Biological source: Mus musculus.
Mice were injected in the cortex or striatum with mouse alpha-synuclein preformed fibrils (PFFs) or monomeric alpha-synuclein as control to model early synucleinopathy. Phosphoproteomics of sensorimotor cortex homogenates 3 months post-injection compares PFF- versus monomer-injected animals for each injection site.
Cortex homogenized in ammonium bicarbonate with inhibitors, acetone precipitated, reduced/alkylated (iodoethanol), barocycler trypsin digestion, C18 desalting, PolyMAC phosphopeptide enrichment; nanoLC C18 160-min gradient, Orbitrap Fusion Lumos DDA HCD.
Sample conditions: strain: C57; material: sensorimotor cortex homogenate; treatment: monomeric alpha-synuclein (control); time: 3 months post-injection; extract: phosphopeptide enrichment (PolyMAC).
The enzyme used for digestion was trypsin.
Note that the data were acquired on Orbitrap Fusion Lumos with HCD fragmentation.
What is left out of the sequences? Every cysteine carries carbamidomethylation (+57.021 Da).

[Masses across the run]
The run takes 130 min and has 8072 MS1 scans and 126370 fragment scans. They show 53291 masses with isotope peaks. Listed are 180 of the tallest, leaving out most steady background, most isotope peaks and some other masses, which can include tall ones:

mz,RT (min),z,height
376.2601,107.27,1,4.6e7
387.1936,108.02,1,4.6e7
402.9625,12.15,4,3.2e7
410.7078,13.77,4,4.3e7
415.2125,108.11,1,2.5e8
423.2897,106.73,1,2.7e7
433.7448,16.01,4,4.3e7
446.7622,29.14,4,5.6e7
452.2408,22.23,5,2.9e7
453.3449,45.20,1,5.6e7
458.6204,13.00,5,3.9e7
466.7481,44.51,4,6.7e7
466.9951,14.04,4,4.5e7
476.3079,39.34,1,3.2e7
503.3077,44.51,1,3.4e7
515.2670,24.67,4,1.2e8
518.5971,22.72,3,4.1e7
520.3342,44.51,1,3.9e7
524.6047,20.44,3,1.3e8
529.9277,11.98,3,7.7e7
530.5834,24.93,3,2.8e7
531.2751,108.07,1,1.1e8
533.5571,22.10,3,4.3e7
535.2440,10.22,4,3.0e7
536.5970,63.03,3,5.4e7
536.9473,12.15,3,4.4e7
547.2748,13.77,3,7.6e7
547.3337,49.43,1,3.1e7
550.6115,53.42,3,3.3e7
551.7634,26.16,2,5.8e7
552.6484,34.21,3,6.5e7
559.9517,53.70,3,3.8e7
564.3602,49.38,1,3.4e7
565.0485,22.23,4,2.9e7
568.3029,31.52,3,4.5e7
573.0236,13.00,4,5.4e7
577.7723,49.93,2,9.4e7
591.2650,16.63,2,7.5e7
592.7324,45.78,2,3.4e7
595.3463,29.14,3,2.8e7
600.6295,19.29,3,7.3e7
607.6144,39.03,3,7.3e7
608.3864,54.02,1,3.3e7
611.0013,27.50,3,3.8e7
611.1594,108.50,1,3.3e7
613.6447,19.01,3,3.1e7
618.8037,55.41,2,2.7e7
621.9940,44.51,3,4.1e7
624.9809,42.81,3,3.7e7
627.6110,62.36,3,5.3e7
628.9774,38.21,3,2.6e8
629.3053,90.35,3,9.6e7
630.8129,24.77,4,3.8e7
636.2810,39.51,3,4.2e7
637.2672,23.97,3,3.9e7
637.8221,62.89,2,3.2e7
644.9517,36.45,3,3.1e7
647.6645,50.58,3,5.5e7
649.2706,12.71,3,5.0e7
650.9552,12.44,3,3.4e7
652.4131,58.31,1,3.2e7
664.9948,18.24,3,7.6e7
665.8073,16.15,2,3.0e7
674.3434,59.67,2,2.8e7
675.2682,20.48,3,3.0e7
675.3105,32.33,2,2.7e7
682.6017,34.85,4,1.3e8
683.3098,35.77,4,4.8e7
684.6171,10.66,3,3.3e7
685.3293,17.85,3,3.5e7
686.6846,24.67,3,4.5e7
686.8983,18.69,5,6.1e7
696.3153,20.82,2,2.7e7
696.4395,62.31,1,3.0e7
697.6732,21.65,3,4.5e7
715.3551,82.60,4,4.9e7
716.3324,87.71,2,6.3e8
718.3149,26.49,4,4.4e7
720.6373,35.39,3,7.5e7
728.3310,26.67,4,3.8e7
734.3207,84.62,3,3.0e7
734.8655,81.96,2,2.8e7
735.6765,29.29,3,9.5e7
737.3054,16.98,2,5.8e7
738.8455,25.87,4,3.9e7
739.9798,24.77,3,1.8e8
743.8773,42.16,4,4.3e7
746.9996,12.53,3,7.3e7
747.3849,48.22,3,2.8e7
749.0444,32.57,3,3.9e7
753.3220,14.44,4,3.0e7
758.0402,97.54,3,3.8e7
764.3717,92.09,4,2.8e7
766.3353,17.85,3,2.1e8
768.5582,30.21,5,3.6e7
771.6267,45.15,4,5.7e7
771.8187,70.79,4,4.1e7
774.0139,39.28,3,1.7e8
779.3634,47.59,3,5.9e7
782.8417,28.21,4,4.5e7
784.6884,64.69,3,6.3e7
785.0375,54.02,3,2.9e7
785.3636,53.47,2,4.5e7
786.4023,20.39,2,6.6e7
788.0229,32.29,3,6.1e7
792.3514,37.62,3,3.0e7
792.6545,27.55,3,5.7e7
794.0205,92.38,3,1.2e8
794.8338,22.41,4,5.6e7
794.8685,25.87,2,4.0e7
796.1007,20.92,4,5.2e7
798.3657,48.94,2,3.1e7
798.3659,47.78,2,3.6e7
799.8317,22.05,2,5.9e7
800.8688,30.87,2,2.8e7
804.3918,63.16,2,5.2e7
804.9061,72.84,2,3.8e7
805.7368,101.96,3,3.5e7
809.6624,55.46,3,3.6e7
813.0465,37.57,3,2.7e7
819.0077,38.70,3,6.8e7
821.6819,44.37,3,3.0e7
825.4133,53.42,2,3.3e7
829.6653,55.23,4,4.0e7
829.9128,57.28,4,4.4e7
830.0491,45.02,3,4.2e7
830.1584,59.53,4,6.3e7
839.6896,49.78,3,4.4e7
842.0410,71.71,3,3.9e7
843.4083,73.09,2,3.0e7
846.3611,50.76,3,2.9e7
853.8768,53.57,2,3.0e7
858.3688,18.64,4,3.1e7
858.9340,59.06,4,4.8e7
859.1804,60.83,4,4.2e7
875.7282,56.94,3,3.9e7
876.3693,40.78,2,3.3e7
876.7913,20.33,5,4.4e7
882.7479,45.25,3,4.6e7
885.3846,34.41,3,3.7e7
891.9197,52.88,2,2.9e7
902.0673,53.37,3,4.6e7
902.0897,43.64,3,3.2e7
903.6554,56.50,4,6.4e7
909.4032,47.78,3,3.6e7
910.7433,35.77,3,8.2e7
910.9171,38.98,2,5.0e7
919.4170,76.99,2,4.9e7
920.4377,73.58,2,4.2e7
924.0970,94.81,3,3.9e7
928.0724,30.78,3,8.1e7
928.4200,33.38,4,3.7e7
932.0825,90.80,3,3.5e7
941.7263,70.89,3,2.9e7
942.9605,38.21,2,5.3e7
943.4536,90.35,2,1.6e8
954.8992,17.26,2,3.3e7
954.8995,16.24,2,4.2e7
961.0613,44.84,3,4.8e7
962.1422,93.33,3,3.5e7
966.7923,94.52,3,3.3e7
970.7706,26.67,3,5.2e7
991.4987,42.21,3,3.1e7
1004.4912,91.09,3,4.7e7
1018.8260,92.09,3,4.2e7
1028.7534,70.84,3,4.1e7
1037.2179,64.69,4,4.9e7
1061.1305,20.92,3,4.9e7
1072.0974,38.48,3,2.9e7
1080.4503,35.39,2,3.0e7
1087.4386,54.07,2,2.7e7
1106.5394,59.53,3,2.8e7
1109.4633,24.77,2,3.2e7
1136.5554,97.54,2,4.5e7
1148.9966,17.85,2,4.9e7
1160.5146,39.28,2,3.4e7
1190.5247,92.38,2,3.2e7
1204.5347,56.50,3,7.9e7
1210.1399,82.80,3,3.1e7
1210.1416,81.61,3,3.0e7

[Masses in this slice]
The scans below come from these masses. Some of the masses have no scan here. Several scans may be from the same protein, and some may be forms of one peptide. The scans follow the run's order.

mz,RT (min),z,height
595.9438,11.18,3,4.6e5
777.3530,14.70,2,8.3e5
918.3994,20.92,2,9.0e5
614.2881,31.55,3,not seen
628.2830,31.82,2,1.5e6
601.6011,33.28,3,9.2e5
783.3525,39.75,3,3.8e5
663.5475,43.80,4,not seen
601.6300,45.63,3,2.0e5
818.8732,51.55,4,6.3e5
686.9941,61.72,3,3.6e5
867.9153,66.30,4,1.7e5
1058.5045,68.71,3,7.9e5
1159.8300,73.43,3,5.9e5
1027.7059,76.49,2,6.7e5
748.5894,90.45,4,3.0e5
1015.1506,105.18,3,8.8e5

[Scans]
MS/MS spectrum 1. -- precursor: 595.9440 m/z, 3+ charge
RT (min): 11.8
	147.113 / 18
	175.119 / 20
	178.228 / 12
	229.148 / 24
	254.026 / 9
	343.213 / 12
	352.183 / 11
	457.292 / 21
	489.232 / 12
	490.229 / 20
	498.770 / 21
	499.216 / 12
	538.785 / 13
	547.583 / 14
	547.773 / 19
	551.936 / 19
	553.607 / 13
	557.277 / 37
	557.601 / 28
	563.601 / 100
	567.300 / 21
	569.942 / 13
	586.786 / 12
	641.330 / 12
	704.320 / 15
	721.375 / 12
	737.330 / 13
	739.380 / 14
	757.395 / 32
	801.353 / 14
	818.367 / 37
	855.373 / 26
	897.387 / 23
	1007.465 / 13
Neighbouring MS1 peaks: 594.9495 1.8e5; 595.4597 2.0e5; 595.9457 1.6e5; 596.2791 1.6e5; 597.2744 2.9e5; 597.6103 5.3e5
Peak annotations:
147.113 → y1
229.148 → y4(2+)
343.213 → y3-17
457.292 → y4
489.232 → b5
704.320 → b7
757.395 → y8-98
818.367 → b8
855.373 → y8
Assignment: KSTGDSQNLGSSS[Phospho]PGRK (prob. 0.65); or KSTGDSQNLGSS[Phospho]SPGRK (prob. 0.15); or KSTGDSQNLGS[Phospho]SSPGRK (prob. 0.10)
The doubt is over which residue is modified.

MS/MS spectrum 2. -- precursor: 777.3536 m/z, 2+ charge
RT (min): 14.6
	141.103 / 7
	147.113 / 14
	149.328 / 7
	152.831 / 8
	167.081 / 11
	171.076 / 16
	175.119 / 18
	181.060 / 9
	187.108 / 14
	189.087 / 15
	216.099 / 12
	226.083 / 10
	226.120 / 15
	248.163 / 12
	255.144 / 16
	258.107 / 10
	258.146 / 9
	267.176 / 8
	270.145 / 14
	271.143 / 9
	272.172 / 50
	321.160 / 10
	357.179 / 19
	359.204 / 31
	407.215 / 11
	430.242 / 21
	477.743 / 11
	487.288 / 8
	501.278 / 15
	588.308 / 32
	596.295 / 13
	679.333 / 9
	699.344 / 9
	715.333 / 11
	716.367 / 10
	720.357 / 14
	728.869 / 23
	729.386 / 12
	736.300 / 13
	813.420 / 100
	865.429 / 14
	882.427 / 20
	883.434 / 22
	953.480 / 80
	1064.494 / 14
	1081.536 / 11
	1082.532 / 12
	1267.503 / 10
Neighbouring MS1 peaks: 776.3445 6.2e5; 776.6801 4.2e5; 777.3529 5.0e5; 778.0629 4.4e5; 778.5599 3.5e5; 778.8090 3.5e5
Peak annotations:
171.076 → int. ST-18
175.119 → y1
187.108 → b2
189.087 → int. ST
216.099 → int. SQ
226.120 → int. PQ
255.144 → y2-17
270.145 → b3-18
272.172 → y2
357.179 → b4-18
359.204 → y3
407.215 → y8(2+)
430.242 → y4
501.278 → y5
588.308 → y6
699.344 → y7-17
716.367 → y7
813.420 → y8
953.480 → y10-98
1081.536 → y11-98
1082.532 → y11-98 isotope
Assignment: VSTSQAS[Phospho]PQSAASPR (prob. 0.99)

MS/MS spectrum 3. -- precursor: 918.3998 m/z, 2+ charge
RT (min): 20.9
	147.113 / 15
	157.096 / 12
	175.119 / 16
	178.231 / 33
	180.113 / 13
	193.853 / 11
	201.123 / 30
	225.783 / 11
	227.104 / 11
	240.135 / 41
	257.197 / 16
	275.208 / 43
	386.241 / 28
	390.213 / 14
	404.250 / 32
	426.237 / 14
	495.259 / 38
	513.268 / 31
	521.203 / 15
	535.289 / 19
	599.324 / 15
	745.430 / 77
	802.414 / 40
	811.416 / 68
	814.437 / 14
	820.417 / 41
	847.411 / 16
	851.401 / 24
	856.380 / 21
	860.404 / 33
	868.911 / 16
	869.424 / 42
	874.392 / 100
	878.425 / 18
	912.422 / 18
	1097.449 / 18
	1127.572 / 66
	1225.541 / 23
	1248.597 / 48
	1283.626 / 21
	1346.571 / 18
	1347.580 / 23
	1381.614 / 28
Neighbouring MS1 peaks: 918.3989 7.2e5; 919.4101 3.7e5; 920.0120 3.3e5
Peak annotations:
147.113 → y1
201.123 → a2
257.197 → y2-18
275.208 → y2
386.241 → y3-18
404.250 → y3
426.237 → b4-98
513.268 → b5-98
535.289 → y4
599.324 → int. PLMEK
745.430 → y6
912.422 → y7
1127.572 → y10-98
1225.541 → y10
1381.614 → y12-98
Assignment: EVKS[Phospho]SPSES[Phospho]PLMEKK (prob. 0.65); or EVKSS[Phospho]PSES[Phospho]PLMEKK (prob. 0.30)
The doubt is over which residue is modified.

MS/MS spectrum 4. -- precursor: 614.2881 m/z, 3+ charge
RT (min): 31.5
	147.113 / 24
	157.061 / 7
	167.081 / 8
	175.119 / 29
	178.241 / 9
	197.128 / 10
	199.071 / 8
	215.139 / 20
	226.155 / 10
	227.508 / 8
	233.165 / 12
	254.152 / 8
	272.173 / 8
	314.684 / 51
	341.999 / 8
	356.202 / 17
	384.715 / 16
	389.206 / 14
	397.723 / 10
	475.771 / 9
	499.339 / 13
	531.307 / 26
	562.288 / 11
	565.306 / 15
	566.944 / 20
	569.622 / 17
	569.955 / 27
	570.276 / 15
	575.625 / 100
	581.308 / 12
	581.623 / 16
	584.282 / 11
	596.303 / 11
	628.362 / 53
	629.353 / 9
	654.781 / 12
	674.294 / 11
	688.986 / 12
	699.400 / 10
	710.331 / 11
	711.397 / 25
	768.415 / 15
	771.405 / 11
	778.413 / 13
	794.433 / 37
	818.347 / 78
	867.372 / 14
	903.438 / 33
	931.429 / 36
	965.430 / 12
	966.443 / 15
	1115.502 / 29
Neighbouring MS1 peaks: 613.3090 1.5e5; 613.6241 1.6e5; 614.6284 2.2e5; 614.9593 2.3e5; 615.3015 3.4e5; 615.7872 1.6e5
Peak annotations:
175.119 → y1
314.684 → y5(2+)
356.202 → y6-98(2+)
531.307 → y4
581.623 → prec-98(3+)
584.282 → y10(2+)
628.362 → y5
674.294 → b5
711.397 → y6-98
818.347 → b7
903.438 → a8
931.429 → b8
Assignment: RQEMESGITT[Phospho]PPKMR (prob. 0.99)

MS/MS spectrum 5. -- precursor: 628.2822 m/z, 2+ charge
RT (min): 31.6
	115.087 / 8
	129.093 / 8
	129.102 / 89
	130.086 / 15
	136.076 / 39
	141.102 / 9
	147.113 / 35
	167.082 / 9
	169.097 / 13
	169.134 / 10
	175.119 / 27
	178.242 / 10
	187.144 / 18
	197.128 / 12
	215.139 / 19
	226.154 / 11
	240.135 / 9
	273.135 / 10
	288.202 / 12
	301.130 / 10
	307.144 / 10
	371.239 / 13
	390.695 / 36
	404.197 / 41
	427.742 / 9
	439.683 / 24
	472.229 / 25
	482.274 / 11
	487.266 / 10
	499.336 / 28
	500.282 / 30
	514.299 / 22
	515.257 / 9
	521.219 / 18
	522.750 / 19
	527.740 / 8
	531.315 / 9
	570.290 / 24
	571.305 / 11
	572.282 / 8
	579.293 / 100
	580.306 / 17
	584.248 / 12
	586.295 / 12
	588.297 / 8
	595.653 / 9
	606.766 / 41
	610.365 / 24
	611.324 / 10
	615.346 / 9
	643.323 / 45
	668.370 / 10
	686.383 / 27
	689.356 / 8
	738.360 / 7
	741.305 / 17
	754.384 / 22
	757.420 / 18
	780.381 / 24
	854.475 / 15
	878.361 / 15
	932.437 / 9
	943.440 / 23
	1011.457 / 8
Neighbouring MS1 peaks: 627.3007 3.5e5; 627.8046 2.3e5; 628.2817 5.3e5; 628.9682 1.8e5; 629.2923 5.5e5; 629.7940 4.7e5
Peak annotations:
129.102 → y1-18
130.086 → y1-17
136.076 → Imm-Y
147.113 → y1
187.144 → a2
197.128 → b2-18
215.139 → b2
273.135 → int. YH-28
301.130 → int. YH
307.144 → y2
390.695 → y7-98(2+)
404.197 → y3
439.683 → y7(2+)
472.229 → y8-98(2+)
487.266 → a4
515.257 → b4
521.219 → y8(2+)
522.750 → y9-98(2+)
572.282 → b5
579.293 → prec-98(2+)
586.295 → y5-98
643.323 → y6-98
741.305 → y6
754.384 → b7-98
780.381 → y7-98
878.361 → y7
943.440 → y8-98
Assignment: LTYHGLS[Phospho]PCK (prob. 0.99)

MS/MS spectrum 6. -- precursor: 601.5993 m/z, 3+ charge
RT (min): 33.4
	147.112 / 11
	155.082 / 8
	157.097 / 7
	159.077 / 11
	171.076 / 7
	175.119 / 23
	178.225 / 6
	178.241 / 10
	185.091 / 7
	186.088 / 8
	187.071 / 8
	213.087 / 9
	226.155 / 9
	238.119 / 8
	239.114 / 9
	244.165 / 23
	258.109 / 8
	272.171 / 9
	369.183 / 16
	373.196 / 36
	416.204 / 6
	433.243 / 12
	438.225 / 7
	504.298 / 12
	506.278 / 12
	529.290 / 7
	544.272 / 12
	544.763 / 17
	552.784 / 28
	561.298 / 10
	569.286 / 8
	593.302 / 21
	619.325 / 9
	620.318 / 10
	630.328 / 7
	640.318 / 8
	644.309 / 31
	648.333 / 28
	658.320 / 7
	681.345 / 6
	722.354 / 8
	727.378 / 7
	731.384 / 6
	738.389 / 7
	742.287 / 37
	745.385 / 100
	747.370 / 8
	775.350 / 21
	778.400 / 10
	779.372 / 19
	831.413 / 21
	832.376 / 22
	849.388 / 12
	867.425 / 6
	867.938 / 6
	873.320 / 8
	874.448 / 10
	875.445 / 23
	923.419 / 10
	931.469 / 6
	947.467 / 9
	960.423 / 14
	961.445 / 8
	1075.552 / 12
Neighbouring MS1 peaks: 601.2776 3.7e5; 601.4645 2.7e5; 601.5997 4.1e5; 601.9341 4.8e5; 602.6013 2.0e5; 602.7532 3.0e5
Peak annotations:
147.112 → y1
157.097 → int. PS-28
185.091 → int. PS
186.088 → int. GQ
373.196 → y7(2+)
416.204 → b4-98
433.243 → y4
529.290 → b5-98
544.272 → y5-17
561.298 → y5
630.328 → y6-18
644.309 → b6-98
648.333 → y6
727.378 → y7-18
742.287 → b6
745.385 → y7
775.350 → b7-98
832.376 → b8-98
873.320 → b7
960.423 → b9-98
Assignment: KSMS[Phospho]LDMGQPSQANTK (prob. 0.55); or KS[Phospho]MSLDMGQPSQANTK (prob. 0.45)
The doubt is over which residue is modified.

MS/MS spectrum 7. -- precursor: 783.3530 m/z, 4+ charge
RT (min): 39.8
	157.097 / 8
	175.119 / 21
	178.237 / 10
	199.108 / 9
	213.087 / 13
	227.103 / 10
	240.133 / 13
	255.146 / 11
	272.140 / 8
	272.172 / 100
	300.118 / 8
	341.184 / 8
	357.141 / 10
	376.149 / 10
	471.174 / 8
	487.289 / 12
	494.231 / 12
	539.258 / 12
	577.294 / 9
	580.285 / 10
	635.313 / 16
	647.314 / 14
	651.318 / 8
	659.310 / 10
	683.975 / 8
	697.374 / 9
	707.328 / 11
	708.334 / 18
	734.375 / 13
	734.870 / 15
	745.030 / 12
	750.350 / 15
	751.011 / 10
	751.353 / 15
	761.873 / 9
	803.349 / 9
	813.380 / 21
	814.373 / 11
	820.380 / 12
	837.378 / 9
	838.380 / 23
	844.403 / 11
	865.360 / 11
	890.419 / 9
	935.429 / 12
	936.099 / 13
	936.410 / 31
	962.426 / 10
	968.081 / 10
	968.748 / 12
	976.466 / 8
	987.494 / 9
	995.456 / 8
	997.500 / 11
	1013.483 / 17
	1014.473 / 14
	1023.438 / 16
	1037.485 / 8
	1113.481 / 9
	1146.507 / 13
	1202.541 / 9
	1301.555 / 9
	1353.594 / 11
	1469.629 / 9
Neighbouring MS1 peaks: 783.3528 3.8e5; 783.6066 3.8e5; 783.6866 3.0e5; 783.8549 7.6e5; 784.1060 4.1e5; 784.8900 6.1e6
Peak annotations:
175.119 → y1
240.133 → int. PAA
255.146 → y2-17
272.172 → y2
341.184 → int. PATA
357.141 → int. PSGD
376.149 → int. PYD
577.294 → y11-98(2+)
647.314 → y5
750.350 → y15-98(2+)
837.378 → b8-18
838.380 → b8-17
962.426 → y19(2+)
987.494 → y9
995.456 → b10-18
1013.483 → b10
1469.629 → b30-18(2+)
Assignment: AAKPCPTEASPPAASPSGDSS[Phospho]PPATAPYDPR (prob. 0.60); or AAKPCPTEASPPAAS[Phospho]PSGDSSPPATAPYDPR (prob. 0.15); or AAKPCPTEASPPAASPSGDS[Phospho]SPPATAPYDPR (prob. 0.05); or AAKPCPTEASPPAASPS[Phospho]GDSSPPATAPYDPR (prob. 0.05)
The doubt is over which residue is modified.

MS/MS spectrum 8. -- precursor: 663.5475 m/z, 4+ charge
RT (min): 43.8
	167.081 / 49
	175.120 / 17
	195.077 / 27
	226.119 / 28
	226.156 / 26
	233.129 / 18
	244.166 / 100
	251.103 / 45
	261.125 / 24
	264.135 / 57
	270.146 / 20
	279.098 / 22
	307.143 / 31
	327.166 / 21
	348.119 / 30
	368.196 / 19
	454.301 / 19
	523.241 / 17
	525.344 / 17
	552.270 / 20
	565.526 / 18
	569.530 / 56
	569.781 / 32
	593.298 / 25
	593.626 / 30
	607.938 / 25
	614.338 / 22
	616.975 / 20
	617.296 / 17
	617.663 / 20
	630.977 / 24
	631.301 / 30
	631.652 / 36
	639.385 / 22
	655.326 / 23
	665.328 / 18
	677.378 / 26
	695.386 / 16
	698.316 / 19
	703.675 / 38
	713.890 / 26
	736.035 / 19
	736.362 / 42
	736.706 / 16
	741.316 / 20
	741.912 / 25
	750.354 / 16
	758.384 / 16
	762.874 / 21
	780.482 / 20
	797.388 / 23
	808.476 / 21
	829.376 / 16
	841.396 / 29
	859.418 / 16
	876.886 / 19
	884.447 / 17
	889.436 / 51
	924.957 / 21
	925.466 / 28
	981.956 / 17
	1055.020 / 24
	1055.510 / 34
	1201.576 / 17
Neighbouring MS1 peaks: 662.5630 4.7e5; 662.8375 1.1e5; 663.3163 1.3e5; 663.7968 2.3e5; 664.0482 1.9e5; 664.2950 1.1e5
Peak annotations:
226.156 → y2-18
244.166 → y2
251.103 → a2
279.098 → b2
348.119 → b3-98
454.301 → y4
525.344 → y5
593.298 → y16(3+)
593.626 → y16(3+) isotope
616.975 → y17(3+)
639.385 → y6
703.675 → y19(3+)
736.035 → y20(3+)
797.388 → y14(2+)
889.436 → y16(2+)
924.957 → y17(2+)
925.466 → y17(2+) isotope
1055.020 → y19(2+)
Assignment: DYS[Phospho]PPYAPSHQQYSSSHNAPLPK (prob. 0.80); or DYSPPY[Phospho]APSHQQYSSSHNAPLPK (prob. 0.10)
The doubt is over which residue is modified.

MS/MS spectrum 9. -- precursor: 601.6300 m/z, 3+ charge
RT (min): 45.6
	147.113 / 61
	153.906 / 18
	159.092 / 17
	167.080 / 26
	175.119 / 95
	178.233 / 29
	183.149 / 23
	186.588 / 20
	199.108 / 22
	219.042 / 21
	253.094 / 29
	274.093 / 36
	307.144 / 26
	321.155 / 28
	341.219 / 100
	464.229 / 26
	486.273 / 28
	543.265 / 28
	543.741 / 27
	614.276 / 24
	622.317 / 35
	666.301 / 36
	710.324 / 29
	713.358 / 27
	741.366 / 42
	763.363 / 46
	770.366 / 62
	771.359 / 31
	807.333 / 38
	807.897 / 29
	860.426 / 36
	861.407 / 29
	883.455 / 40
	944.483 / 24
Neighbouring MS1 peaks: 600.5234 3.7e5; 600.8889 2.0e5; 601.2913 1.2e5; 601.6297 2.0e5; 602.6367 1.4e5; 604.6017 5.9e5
Peak annotations:
147.113 → y1
341.219 → y3
713.358 → y7
770.366 → y8
771.359 → b15-18(2+)
807.333 → b7
883.455 → y9
Assignment: T[Phospho]DPRSGIIIGAEGDPPK (prob. 0.45); or TDPRS[Phospho]GIIIGAEGDPPK (prob. 0.45)
The doubt is over which residue is modified.

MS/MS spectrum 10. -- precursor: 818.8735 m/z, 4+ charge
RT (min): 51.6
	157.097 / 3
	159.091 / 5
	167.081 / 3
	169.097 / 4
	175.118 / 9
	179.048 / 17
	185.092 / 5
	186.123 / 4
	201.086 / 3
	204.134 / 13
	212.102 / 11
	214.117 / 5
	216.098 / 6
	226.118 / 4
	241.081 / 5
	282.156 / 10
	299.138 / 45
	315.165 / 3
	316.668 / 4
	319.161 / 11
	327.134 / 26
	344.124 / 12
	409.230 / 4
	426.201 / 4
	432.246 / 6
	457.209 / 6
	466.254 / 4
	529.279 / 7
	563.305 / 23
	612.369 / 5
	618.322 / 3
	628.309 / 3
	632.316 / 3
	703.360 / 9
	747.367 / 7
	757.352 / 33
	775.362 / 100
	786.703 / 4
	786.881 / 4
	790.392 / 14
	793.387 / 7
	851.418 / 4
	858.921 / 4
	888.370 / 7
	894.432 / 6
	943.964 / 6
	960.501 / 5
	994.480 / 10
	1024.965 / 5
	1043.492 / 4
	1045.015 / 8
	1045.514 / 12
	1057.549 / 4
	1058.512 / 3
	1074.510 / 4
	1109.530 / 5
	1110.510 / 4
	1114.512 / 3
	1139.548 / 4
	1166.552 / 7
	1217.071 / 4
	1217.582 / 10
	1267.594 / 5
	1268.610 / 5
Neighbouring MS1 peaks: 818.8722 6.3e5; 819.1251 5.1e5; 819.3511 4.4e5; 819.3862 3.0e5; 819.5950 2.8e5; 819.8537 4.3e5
Peak annotations:
157.097 → int. PS-28
159.091 → Imm-W
167.081 → int. PS-18
175.118 → y1
185.092 → int. PS
186.123 → int. VN-28
214.117 → int. VN
216.098 → int. NT
282.156 → y5(2+)
299.138 → a2
315.165 → int. VNT
316.668 → y6-98(2+)
327.134 → b2
409.230 → y3
426.201 → b3
466.254 → y4
529.279 → y11-98(2+)
563.305 → y5
703.360 → y7-98
757.352 → y15(2+)
790.392 → y8-98
888.370 → y8
943.964 → y18-98(2+)
960.501 → y10-98
994.480 → y19-98(2+)
1045.015 → y20-98(2+)
1045.514 → y20-98(2+) isotope
1057.549 → y11-98
1109.530 → y21-98(2+)
1166.552 → y22-98(2+)
1217.071 → y23-98(2+)
1217.582 → y23-98(2+) isotope
1267.594 → y24-98(2+)
Assignment: YYVNTTTNETTWERPSSSPGISAS[Phospho]PGPHR (prob. 0.99)

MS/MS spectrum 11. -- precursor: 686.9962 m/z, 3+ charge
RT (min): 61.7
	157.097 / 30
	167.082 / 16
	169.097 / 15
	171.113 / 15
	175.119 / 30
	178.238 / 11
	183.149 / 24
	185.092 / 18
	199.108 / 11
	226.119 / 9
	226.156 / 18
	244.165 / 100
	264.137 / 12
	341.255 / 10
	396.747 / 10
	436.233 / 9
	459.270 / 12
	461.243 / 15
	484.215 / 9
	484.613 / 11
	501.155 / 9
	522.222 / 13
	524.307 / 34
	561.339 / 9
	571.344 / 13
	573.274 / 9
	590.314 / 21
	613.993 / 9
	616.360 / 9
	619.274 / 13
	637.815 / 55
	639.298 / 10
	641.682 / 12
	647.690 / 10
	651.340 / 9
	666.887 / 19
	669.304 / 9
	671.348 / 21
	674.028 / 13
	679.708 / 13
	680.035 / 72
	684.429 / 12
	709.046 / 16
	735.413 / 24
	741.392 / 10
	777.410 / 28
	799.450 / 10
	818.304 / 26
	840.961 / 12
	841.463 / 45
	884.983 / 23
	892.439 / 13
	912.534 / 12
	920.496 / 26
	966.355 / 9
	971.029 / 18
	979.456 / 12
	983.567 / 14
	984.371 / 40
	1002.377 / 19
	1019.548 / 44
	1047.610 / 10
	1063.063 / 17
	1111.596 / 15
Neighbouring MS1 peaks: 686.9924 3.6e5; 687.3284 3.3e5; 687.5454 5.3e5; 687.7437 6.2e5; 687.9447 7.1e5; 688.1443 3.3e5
Peak annotations:
226.156 → y2-18
244.165 → y2
341.255 → b3
561.339 → y5
571.344 → b5
684.429 → b6
777.410 → y7
892.439 → y8
Assignment: KIVETINS[Phospho]DSDSEFGIPK (prob. 0.80); or KIVETINSDS[Phospho]DSEFGIPK (prob. 0.10)
The doubt is over which residue is modified.

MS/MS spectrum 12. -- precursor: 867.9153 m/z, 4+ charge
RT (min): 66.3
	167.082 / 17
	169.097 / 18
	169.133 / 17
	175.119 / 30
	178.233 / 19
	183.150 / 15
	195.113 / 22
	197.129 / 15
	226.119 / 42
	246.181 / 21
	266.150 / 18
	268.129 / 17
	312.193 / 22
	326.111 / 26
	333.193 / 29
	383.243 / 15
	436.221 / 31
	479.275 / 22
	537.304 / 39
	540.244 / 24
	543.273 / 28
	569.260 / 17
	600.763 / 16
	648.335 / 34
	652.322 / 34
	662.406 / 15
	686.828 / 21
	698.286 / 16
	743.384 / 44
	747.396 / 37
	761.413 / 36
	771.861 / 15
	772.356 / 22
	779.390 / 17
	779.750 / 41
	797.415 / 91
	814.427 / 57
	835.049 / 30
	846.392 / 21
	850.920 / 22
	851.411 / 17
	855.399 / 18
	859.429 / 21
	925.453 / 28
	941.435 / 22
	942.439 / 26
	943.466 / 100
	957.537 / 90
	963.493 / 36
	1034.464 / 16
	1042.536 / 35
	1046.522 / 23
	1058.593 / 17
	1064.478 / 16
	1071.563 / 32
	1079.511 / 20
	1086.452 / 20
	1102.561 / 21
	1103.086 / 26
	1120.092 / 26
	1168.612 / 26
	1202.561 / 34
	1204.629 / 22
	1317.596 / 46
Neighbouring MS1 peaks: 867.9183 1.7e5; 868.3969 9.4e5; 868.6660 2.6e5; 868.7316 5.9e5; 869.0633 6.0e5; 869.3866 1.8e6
Peak annotations: none made
Assignment: no peptide assigned

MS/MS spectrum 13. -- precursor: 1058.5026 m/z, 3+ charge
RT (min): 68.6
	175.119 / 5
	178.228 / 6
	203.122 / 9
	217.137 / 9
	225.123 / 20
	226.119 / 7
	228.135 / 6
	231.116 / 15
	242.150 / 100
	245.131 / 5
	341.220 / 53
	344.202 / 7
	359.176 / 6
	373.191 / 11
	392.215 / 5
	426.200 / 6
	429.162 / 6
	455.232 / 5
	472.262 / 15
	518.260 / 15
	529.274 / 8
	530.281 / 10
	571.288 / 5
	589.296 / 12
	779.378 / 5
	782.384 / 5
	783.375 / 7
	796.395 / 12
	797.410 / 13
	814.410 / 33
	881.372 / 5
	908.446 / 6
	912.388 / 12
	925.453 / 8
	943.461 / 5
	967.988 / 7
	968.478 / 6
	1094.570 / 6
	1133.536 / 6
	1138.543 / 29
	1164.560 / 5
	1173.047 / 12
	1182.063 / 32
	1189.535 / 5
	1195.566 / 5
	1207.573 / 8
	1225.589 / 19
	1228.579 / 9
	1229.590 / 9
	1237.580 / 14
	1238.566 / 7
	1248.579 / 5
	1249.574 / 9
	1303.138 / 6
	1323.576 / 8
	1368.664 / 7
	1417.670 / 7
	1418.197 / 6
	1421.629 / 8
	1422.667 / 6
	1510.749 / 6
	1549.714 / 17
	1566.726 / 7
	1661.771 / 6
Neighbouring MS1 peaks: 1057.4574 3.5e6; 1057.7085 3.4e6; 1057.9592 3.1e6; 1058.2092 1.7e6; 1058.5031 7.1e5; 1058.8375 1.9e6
Peak annotations: none made
Assignment: unidentified

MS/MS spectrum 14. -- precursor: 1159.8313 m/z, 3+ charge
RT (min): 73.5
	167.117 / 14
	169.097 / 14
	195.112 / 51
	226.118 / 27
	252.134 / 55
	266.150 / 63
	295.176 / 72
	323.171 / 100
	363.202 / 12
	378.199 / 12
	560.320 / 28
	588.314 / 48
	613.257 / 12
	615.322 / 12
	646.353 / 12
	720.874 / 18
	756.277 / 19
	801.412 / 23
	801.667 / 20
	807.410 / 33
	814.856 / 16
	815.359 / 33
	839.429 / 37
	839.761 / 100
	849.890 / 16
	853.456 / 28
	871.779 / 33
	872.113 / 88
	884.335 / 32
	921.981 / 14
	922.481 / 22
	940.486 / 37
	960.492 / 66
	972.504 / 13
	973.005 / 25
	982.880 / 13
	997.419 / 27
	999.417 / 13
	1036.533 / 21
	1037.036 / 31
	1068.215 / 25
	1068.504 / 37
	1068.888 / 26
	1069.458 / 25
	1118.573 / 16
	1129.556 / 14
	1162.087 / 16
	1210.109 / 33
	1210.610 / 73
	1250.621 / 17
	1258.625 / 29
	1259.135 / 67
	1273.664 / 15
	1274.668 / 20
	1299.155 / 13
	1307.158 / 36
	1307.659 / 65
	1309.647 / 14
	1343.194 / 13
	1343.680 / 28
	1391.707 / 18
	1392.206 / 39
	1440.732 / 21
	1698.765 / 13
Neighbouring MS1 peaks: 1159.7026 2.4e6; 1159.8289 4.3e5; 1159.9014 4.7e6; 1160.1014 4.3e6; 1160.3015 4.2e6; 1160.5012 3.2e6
Peak annotations:
378.199 → y4
Assignment: VKAS[Phospho]PITNDGEDEFVPSDGLDKDEY[Phospho]AFSSGK (prob. 0.25); or VKAS[Phospho]PITNDGEDEFVPS[Phospho]DGLDKDEYAFSSGK (prob. 0.15); or VKAS[Phospho]PIT[Phospho]NDGEDEFVPSDGLDKDEYAFSSGK (prob. 0.10)
The doubt is over which residue is modified.

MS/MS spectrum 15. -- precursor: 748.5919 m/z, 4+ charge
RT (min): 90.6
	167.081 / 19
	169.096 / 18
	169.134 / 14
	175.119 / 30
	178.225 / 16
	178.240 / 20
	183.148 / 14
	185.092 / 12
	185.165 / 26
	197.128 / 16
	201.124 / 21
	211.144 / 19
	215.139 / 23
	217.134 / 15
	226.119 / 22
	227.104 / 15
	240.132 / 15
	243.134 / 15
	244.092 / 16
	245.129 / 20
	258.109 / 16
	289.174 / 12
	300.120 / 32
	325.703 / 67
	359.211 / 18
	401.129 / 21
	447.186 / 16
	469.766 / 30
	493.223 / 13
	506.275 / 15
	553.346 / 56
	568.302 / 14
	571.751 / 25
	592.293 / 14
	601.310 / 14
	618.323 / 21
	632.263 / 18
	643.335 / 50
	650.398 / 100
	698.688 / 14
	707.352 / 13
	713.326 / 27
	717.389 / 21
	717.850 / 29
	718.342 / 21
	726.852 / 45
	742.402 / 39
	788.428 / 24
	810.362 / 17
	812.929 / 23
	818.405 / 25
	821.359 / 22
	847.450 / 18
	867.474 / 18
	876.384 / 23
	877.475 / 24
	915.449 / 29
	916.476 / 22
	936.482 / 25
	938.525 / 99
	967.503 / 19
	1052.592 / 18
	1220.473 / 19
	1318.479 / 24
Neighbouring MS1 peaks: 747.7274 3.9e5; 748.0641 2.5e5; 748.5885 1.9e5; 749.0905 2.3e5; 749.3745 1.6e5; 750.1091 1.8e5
Peak annotations:
175.119 → y1
325.703 → y6(2+)
553.346 → y5
650.398 → y6
707.352 → y13(2+)
1318.479 → b11
Assignment: KTS[Phospho]FDQDSDVDIFPSDFTSEPPALPR (prob. 0.20); or KTSFDQDS[Phospho]DVDIFPSDFTSEPPALPR (prob. 0.20); or KT[Phospho]SFDQDSDVDIFPSDFTSEPPALPR (prob. 0.15)
The doubt is over which residue is modified.

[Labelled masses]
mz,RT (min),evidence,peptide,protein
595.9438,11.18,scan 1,KSTGDSQNLGSSS[Phospho]PGRK (site uncertain),Gas7
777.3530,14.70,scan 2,VSTSQAS[Phospho]PQSAASPR,Rb1cc1
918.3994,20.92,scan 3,EVKS[Phospho]SPSES[Phospho]PLMEKK (site uncertain),Slc20a1
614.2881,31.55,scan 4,RQEMESGITT[Phospho]PPKMR,Nf1
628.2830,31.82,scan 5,LTYHGLS[Phospho]PCK,Rnf14
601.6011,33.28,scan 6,KSMS[Phospho]LDMGQPSQANTK (site uncertain),Nf1
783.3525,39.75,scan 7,AAKPCPTEASPPAASPSGDSS[Phospho]PPATAPYDPR (site uncertain),Zc3h4
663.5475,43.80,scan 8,DYS[Phospho]PPYAPSHQQYSSSHNAPLPK (site uncertain),Zc3h4
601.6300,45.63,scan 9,T[Phospho]DPRSGIIIGAEGDPPK (site uncertain),Slc8a2
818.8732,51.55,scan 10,YYVNTTTNETTWERPSSSPGISAS[Phospho]PGPHR,Gas7
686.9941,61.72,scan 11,KIVETINS[Phospho]DSDSEFGIPK (site uncertain),Top2b
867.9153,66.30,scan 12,not assigned,-
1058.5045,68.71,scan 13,not assigned,-
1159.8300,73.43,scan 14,VKAS[Phospho]PITNDGEDEFVPSDGLDKDEY[Phospho]AFSSGK (only a guess),"Top2b, if the peptide is right"
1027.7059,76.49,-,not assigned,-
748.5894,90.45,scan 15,KTS[Phospho]FDQDSDVDIFPSDFTSEPPALPR (only a guess),"Top2b, if the peptide is right"
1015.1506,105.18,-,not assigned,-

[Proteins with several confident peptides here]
- Scans 1 and 10: 2 peptides of Growth arrest-specific protein 7 (Gas7, F6QB26). These scans cover residues 94-122 and 151-167 of its 476 residues.
- Scans 4 and 6: 2 peptides of Neurofibromin (Nf1, Q04690). These scans cover residues 2522-2537 and 2558-2572 of its 2841 residues.
- Scans 7 and 8: 2 peptides of Zinc finger CCCH domain-containing protein 4 (Zc3h4, Q6ZPZ3). These scans cover residues 157-179 and 1095-1125 of its 1304 residues.